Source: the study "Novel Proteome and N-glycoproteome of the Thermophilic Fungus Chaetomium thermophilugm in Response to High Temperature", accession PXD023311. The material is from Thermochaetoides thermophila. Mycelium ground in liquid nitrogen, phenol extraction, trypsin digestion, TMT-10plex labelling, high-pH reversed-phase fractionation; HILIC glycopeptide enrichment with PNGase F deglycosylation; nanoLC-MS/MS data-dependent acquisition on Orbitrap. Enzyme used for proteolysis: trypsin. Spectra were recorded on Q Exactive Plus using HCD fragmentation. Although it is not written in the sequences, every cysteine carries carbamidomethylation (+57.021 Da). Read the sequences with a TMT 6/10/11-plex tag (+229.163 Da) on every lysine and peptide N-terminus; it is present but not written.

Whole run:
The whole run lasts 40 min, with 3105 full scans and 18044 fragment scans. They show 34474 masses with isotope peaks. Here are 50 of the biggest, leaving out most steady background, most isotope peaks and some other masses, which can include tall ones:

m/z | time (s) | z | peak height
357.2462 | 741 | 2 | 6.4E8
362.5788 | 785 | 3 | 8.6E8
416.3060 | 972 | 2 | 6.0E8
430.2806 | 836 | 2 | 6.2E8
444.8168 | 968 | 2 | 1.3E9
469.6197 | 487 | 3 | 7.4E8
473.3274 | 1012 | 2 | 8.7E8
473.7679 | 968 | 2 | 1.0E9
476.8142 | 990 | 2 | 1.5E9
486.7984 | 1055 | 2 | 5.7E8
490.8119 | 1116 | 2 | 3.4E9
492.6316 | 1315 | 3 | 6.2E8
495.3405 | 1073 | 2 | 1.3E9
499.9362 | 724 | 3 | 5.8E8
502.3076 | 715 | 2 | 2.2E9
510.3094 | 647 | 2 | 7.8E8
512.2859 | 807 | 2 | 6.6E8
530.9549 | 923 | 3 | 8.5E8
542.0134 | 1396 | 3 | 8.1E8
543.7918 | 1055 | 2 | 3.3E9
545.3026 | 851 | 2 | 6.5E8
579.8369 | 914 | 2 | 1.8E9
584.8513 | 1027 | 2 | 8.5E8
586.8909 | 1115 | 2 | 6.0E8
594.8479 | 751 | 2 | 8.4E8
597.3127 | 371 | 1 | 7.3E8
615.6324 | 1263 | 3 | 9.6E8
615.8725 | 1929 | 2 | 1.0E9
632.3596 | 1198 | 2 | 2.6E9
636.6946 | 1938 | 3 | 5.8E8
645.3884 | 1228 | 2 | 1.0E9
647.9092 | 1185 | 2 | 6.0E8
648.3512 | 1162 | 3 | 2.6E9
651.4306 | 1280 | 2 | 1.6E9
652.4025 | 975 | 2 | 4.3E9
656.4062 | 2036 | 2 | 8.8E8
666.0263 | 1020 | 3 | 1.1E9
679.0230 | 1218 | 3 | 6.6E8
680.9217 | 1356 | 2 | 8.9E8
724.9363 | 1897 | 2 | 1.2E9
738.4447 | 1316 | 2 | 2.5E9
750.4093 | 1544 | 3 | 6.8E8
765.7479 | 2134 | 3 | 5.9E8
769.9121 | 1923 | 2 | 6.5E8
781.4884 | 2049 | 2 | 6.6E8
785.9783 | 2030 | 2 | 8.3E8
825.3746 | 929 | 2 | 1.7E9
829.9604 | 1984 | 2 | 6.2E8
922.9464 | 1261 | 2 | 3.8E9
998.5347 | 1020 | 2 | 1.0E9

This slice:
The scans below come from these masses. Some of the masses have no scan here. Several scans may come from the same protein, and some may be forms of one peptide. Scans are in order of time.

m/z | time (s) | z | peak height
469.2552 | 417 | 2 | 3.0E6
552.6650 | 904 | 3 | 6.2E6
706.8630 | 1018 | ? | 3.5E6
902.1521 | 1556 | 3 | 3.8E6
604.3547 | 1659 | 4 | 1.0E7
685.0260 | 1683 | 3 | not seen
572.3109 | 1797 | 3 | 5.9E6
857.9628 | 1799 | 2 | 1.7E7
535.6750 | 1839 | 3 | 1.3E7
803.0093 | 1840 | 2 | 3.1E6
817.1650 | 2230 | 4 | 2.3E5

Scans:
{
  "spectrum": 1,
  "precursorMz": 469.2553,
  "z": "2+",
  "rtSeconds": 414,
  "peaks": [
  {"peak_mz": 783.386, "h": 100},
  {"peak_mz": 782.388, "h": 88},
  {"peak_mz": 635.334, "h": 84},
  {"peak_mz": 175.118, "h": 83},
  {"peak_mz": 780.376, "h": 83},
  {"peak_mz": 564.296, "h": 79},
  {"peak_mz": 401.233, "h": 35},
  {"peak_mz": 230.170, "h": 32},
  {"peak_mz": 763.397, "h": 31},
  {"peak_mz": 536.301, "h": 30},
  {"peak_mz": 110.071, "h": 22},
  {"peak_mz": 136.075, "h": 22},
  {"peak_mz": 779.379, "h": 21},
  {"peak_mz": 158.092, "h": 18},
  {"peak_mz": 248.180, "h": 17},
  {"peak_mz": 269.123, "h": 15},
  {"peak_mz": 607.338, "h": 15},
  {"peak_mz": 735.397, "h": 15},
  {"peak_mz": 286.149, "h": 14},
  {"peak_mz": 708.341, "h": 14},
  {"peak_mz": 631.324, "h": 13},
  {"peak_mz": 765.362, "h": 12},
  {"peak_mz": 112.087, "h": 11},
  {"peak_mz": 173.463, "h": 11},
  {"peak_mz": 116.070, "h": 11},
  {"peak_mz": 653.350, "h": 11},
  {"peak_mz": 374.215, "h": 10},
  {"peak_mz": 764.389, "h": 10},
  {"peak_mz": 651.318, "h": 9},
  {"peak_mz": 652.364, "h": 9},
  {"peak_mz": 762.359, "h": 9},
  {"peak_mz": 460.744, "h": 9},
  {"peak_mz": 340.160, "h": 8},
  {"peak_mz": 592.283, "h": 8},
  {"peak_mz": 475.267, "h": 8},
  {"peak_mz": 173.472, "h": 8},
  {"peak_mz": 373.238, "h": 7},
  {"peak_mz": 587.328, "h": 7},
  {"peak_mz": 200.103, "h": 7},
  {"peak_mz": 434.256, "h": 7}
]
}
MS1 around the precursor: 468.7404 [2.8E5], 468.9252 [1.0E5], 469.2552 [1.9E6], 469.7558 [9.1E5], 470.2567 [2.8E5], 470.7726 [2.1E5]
Candidate peptides: {"GFSGGQR": "high"}
Matched peaks: b5 (635.334) | y1 (175.118) | cleaved tag (230.170) | b6 (763.397) | y1-17 (158.092) | a5 (607.338) | a6 (735.397) | y2-17 (286.149) | immonium R-17 (112.087) | y6 (651.318) | parent-17^2+ (460.744) | b2 (434.256)

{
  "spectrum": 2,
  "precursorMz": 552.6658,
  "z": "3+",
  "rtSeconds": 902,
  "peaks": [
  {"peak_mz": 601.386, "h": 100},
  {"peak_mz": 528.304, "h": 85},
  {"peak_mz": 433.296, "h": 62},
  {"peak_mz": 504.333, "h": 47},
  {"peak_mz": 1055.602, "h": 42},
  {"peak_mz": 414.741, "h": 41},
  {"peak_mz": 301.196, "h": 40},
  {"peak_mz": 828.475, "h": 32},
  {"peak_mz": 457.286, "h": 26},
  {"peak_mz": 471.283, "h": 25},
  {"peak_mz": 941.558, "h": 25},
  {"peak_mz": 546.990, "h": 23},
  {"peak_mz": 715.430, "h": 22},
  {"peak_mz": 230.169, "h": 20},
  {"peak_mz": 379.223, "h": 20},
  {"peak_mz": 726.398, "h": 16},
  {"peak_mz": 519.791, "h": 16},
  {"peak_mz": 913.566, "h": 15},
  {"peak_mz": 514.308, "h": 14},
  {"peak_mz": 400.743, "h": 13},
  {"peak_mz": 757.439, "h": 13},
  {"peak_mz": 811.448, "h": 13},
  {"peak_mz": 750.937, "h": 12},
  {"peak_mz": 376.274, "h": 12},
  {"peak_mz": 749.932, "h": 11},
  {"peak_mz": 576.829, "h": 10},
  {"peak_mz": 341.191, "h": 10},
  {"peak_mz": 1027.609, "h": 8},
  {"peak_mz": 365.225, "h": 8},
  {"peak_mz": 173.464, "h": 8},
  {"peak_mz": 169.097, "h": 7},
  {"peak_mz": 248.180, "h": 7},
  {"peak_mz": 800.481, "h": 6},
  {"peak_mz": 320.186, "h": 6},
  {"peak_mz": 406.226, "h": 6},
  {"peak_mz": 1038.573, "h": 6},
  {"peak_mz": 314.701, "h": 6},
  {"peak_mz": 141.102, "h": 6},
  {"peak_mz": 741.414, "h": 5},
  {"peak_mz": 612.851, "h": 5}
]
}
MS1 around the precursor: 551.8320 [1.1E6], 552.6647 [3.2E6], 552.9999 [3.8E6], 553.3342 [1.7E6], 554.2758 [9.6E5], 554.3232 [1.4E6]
Candidate peptides: {"RIEEAINPAGK": "very high"}
Matched peaks: y4 (601.386) | b7^2+ (528.304) | y2 (433.296) | y3 (504.333) | b7 (1055.602) | b5^2+ (414.741) | y4^2+ (301.196) | b5 (828.475) | b6^2+ (471.283) | b6 (941.558) | parent-17^3+ (546.990) | y5 (715.430) | cleaved tag (230.169) | b4^2+ (379.223) | b7-17^2+ (519.791) | a6 (913.566) | b4 (757.439) | b5-17 (811.448) | y1 (376.274) | b8^2+ (576.829) | a7 (1027.609) | internal-PA (169.097) | a5 (800.481) | b5-17^2+ (406.226) | b7-17 (1038.573) | b3^2+ (314.701) | internal-PA-28 (141.102)

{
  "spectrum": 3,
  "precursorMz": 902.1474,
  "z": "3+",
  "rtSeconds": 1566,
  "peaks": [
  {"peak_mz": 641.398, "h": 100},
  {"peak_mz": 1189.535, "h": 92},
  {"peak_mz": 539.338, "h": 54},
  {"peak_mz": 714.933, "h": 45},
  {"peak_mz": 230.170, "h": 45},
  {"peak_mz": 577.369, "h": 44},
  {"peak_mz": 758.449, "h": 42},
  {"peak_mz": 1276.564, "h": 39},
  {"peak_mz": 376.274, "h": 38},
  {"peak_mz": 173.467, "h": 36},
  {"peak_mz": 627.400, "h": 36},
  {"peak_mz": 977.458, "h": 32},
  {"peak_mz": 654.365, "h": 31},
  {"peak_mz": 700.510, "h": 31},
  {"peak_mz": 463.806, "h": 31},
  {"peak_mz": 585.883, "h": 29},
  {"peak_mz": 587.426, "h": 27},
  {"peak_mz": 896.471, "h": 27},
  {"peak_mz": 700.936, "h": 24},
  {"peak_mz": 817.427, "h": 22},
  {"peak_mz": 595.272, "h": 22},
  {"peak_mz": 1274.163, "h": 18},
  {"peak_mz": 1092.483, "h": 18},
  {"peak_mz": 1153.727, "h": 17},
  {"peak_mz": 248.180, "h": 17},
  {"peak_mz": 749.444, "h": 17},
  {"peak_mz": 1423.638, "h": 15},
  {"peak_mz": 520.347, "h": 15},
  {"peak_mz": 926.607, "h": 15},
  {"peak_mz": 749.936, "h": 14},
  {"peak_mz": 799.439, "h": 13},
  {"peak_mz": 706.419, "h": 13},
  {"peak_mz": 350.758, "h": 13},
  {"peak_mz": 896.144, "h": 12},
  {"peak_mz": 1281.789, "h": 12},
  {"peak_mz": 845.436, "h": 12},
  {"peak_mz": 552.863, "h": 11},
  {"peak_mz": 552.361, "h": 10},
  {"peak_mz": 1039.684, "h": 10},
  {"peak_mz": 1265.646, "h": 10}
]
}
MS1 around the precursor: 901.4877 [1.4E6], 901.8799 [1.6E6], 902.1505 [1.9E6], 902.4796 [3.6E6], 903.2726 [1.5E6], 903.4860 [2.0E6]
Candidate peptides: no reliable match

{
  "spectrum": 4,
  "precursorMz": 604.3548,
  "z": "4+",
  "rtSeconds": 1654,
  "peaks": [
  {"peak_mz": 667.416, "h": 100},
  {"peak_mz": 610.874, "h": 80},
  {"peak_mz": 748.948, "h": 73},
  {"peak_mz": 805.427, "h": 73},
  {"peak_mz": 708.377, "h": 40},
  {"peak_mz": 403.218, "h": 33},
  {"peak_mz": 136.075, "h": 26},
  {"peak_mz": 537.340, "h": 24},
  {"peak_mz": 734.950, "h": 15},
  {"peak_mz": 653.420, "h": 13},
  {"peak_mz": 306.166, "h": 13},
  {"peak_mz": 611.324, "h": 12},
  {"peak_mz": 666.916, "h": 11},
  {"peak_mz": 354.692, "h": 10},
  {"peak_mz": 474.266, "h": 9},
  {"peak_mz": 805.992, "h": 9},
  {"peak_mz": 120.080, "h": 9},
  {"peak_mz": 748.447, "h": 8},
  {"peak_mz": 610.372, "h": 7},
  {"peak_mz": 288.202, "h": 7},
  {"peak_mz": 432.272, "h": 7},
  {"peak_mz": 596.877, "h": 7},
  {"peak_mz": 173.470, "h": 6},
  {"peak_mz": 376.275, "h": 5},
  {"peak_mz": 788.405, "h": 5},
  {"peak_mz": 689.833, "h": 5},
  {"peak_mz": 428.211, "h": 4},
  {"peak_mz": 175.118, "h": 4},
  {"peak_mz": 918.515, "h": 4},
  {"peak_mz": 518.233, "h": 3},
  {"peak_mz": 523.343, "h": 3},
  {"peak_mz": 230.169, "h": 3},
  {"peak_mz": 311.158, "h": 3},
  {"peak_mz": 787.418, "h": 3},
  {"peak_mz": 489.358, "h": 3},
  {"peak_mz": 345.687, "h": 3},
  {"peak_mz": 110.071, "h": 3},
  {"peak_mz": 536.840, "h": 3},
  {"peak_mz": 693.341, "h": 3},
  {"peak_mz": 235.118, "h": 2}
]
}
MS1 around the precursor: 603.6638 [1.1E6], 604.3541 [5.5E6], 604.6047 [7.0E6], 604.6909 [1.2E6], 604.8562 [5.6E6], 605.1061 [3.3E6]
Candidate peptides: {"FEKPIFIYIPPHGELR": "very high"}
Matched peaks: b7^2+ (667.416) | b6^2+ (610.874) | b8^2+ (748.948) | y7 (805.427) | y6 (708.377) | y7^2+ (403.218) | immonium Y (136.075) | b5^2+ (537.340) | y5^2+ (306.166) | y5 (611.324) | y6^2+ (354.692) | y4 (474.266) | immonium F (120.080) | y2 (288.202) | b3^2+ (432.272) | y7-17 (788.405) | y1 (175.118) | y8 (918.515) | internal-PPHGE (518.233) | cleaved tag (230.169) | y7-18 (787.418) | y6-18^2+ (345.687) | immonium H (110.071) | internal-PH (235.118)

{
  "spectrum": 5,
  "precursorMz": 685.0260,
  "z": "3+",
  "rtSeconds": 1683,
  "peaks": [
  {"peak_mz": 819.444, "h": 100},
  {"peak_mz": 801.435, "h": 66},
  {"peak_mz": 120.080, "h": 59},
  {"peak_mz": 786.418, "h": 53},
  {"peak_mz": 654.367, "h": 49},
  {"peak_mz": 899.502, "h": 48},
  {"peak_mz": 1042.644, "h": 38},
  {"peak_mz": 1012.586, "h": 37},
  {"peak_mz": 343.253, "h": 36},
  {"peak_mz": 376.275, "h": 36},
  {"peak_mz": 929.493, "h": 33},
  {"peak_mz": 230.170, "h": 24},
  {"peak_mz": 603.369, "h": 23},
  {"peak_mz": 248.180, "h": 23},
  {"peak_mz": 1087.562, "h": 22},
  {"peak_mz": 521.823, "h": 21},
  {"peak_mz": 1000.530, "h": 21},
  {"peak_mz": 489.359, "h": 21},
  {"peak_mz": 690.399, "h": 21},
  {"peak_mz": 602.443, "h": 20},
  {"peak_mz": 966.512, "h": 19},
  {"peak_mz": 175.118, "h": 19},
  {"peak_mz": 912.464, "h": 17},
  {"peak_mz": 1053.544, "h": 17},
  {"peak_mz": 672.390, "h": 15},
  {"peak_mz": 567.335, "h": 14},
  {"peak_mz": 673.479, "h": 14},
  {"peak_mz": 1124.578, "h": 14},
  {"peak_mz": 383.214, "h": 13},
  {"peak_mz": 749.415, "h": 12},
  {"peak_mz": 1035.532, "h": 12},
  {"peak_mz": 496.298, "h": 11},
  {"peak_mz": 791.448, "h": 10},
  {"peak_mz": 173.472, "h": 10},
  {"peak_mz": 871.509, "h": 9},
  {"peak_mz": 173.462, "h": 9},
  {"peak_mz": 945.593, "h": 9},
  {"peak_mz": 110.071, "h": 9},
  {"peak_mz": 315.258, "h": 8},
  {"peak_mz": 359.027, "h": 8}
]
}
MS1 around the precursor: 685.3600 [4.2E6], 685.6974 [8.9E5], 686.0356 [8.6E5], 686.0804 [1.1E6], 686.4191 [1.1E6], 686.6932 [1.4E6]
Candidate peptides: {"LPYSEFSAQFSALHAR": "very high"}
Matched peaks: b5 (819.444) | y7 (801.435) | immonium F (120.080) | y6 (654.367) | b1 (343.253) | y8 (929.493) | cleaved tag (230.170) | b3 (603.369) | y10 (1087.562) | y9 (1000.530) | b4 (690.399) | b6 (966.512) | y1 (175.118) | y8-17 (912.464) | b7 (1053.544) | b4-18 (672.390) | y5 (567.335) | b8 (1124.578) | y3 (383.214) | b7-18 (1035.532) | y4 (496.298) | a5 (791.448) | immonium H (110.071) | a1 (315.258)
Probably mixed in: AAVEEGILPGGGTALIK, charge 3, m/z 685.41; its peaks: y1 (376.275) | y2 (489.359) | y3 (602.443) | y4 (673.479) | b6 (786.418) | b7 (899.502) | y8 (945.593) | b8 (1012.586) | y9 (1042.644)

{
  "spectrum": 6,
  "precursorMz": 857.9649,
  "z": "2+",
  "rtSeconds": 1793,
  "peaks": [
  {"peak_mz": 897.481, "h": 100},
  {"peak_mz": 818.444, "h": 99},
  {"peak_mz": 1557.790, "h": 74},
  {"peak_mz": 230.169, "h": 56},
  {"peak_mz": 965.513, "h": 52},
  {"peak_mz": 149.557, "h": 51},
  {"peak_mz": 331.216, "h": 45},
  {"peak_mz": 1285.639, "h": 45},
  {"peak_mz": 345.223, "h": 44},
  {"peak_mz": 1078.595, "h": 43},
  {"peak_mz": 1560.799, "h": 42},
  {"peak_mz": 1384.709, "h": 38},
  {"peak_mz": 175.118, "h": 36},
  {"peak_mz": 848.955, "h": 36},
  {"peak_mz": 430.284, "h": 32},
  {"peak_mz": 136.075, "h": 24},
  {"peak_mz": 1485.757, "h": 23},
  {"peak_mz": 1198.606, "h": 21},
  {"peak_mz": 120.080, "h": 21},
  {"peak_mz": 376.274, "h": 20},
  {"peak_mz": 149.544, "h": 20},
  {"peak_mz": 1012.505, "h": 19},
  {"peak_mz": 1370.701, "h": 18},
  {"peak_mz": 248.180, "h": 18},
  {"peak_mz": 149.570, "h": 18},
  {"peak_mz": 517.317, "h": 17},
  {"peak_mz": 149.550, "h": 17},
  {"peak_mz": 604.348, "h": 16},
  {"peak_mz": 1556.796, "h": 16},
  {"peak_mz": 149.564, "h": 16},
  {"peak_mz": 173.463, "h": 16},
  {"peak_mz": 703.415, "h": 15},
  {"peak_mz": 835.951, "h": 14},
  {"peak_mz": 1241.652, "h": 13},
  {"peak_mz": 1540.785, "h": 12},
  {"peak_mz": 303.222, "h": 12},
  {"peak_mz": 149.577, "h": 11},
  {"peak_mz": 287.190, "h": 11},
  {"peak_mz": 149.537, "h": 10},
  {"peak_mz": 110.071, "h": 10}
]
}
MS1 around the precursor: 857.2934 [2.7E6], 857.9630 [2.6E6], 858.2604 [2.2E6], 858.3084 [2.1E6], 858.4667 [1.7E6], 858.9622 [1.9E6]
Candidate peptides: {"TVSSVDFIYEGLR": "very high"}
Matched peaks: y7 (897.481) | b6 (818.444) | cleaved tag (230.169) | b7 (965.513) | b1 (331.216) | y11 (1285.639) | y3 (345.223) | b8 (1078.595) | y12 (1384.709) | y1 (175.118) | parent-18^2+ (848.955) | b2 (430.284) | immonium Y (136.075) | y10 (1198.606) | immonium F (120.080) | y8 (1012.505) | b10 (1370.701) | b3 (517.317) | b4 (604.348) | b5 (703.415) | b9 (1241.652) | a1 (303.222)

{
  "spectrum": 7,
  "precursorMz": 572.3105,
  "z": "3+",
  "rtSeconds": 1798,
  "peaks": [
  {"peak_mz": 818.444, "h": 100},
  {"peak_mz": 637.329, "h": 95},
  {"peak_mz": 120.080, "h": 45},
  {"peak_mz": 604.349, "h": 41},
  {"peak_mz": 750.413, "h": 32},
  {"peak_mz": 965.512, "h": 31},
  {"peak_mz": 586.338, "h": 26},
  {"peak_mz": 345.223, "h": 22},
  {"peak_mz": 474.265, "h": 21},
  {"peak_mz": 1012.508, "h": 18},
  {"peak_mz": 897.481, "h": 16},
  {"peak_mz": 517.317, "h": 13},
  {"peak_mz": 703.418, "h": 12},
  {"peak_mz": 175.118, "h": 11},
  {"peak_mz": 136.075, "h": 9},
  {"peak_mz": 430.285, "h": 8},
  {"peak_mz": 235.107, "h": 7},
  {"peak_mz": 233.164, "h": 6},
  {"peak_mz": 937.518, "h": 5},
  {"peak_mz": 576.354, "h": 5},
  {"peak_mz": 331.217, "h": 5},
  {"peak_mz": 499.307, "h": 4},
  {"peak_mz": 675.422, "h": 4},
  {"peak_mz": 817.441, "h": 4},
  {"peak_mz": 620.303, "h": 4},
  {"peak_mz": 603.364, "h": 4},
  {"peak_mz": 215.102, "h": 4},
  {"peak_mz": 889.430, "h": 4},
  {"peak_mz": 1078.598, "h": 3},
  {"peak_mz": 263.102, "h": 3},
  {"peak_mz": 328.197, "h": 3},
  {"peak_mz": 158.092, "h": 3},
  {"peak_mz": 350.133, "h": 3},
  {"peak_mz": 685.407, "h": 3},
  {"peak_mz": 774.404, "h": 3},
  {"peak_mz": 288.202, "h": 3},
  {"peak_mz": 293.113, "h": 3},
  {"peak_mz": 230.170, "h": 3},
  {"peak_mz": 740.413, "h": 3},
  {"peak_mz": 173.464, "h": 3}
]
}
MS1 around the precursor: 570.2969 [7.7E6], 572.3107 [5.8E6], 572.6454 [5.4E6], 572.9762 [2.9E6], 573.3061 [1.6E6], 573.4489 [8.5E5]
The same neutral mass as scan 6, in a different charge state and at about the same time. Recurring here: scan 6's b5, b6, b7, b8, y1, y3, y7 and y8.
Candidate peptides: {"TVSSVDFIYEGLR": "very high"}
Matched peaks: b6 (818.444) | y5 (637.329) | immonium F (120.080) | b4 (604.349) | y6 (750.413) | b7 (965.512) | b4-18 (586.338) | y3 (345.223) | y4 (474.265) | y8 (1012.508) | y7 (897.481) | b3 (517.317) | b5 (703.418) | y1 (175.118) | immonium Y (136.075) | b2 (430.285) | internal-DF-28 (235.107) | a7 (937.518) | a4 (576.354) | b1 (331.217) | b3-18 (499.307) | a5 (675.422) | y5-17 (620.303) | internal-VD (215.102) | b8 (1078.598) | internal-DF (263.102) | y3-17 (328.197) | y1-17 (158.092) | internal-YEG (350.133) | b5-18 (685.407) | y2 (288.202) | internal-YE (293.113) | cleaved tag (230.170)

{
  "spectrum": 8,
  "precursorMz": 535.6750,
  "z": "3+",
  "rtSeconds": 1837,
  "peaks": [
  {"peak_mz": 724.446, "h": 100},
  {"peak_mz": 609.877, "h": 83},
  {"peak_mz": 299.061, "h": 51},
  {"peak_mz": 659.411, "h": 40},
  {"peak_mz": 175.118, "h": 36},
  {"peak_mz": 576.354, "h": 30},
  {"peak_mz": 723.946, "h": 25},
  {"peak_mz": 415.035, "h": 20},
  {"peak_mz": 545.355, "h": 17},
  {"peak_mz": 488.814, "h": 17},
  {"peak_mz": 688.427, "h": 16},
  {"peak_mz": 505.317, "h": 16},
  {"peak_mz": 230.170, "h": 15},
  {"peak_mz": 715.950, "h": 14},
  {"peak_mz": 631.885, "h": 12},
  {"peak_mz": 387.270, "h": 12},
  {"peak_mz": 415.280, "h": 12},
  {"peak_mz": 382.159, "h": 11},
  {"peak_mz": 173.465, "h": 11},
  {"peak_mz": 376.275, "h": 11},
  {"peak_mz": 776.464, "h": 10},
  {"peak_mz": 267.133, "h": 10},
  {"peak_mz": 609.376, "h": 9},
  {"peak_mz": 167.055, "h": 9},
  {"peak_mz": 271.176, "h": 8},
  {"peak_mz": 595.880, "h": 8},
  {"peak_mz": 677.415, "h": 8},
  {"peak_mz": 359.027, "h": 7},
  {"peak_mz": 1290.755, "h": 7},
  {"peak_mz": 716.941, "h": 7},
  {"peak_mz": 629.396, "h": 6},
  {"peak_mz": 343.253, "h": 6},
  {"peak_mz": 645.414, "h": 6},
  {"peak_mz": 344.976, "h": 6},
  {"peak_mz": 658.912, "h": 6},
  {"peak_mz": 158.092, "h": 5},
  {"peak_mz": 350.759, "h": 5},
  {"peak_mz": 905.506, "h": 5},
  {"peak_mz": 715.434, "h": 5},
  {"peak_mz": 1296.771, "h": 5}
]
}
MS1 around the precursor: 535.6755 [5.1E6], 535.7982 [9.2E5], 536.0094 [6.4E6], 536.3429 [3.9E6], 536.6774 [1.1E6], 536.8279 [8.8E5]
Candidate peptides: {"LKEFIEVLR": "very high"}
Matched peaks: b6^2+ (609.877) | b7^2+ (659.411) | y1 (175.118) | b5^2+ (545.355) | b4^2+ (488.814) | cleaved tag (230.170) | b8^2+ (715.950) | y8^2+ (631.885) | y3 (387.270) | b3^2+ (415.280) | y6 (776.464) | y2-17 (271.176) | y5 (629.396) | b1 (343.253) | y1-17 (158.092) | b2^2+ (350.759) | y7 (905.506)

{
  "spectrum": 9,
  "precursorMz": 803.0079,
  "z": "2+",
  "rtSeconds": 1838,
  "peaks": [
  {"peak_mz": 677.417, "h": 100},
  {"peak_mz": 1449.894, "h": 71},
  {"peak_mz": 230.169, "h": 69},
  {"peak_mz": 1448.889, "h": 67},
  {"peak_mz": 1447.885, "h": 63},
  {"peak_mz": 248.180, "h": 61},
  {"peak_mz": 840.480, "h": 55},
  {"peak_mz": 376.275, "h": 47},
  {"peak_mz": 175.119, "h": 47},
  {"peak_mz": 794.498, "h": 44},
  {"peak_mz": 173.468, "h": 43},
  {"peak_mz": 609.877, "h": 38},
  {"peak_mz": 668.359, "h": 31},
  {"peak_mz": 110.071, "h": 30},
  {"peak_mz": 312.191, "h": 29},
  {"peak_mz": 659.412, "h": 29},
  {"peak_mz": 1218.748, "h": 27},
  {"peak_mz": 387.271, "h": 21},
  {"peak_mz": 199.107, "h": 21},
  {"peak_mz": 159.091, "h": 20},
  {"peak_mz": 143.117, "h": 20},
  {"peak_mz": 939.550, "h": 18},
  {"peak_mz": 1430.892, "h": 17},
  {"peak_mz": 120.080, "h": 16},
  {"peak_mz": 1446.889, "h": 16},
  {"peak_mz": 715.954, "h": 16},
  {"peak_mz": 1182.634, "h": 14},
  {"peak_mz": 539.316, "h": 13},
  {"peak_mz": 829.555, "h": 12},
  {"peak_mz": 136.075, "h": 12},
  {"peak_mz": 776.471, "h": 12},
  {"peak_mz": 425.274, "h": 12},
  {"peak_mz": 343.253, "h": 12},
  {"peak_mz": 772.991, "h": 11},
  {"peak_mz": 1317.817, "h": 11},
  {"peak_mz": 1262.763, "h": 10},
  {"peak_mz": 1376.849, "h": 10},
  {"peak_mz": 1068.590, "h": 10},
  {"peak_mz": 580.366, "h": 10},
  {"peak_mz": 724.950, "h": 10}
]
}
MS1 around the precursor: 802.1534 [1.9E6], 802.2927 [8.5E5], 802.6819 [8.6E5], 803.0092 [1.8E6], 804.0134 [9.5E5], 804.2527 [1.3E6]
Same neutral mass as scan 8, in a different charge state and at about the same time. Recurring here: scan 8's b1, b6^2+, b7^2+, b8^2+, y1, y3 and y6.
Candidate peptides: {"LKEFIEVLR": "very high"}
Matched peaks: cleaved tag (230.169) | y1 (175.119) | parent-17^2+ (794.498) | b6^2+ (609.877) | b7^2+ (659.412) | b6 (1218.748) | y3 (387.271) | b8 (1430.892) | immonium F (120.080) | b8^2+ (715.954) | b3 (829.555) | y6 (776.471) | b1 (343.253) | b7 (1317.817) | y8 (1262.763)

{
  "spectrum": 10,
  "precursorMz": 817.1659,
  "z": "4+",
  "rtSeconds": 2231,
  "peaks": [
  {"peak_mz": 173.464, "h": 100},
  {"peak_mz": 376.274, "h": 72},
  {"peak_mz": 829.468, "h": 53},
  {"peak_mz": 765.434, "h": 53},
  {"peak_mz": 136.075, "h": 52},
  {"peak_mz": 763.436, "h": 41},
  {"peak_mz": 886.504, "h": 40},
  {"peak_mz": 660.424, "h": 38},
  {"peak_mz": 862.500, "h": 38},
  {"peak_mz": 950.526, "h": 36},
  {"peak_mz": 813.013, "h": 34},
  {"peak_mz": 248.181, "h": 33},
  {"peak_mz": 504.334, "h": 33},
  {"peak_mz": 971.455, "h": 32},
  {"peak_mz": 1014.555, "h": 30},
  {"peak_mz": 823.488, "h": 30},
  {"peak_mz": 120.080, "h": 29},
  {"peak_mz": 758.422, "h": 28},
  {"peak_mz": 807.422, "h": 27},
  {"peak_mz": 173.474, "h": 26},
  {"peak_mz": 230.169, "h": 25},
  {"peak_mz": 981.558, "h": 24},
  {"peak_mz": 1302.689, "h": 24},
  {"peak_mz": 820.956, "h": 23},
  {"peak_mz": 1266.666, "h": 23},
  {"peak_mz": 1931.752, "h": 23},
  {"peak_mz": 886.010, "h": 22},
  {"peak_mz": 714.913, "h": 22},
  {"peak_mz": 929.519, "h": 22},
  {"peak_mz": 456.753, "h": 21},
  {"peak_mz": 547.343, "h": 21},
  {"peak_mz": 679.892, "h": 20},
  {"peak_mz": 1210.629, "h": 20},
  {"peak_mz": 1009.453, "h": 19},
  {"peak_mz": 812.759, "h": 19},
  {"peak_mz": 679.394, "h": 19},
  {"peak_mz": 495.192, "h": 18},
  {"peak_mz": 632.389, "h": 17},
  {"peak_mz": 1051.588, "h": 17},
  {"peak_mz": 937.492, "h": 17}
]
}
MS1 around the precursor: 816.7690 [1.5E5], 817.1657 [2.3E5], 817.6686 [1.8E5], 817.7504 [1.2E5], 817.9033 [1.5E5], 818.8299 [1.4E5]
Candidate peptides: {"FAVLYGTMCDILNGYDNQVVMQQK": "high"}
Matched peaks: y1 (376.274) | immonium Y (136.075) | y4 (763.436) | b4 (660.424) | y5 (862.500) | y2 (504.334) | b5 (823.488) | immonium F (120.080) | cleaved tag (230.169) | b7 (981.558) | b3 (547.343) | y3 (632.389)

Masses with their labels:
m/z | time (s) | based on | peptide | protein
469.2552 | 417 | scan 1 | GFSGGQR | Acetyl-CoA carboxylase-like protein (G0S3L5)
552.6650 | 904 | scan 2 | RIEEAINPAGK | Acetyl-CoA carboxylase-like protein (G0S3L5)
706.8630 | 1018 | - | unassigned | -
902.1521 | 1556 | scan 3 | unassigned | -
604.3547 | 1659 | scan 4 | FEKPIFIYIPPHGELR | Acetyl-CoA carboxylase-like protein (G0S3L5)
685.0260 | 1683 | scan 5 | LPYSEFSAQFSALHAR | Acetyl-CoA carboxylase-like protein (G0S3L5)
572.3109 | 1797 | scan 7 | TVSSVDFIYEGLR | Acetyl-CoA carboxylase-like protein (G0S3L5)
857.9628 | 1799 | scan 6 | TVSSVDFIYEGLR | Acetyl-CoA carboxylase-like protein (G0S3L5)
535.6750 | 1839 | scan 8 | LKEFIEVLR | Acetyl-CoA carboxylase-like protein (G0S3L5)
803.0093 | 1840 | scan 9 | LKEFIEVLR | Acetyl-CoA carboxylase-like protein (G0S3L5)
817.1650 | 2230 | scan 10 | FAVLYGTMCDILNGYDNQVVMQQK | Acetyl-CoA carboxylase-like protein (G0S3L5)

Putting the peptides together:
- Scans 1, 2, 4, 5, 6, 7, 8, 9 and 10: 7 peptides of Acetyl-CoA carboxylase-like protein (CTHT_0021690, G0S3L5, Chaetomium thermophilum). These scans cover residues 615-627, 800-832, 836-851, 1996-2002, 2022-2037 and 2179-2189 of its 2297 residues.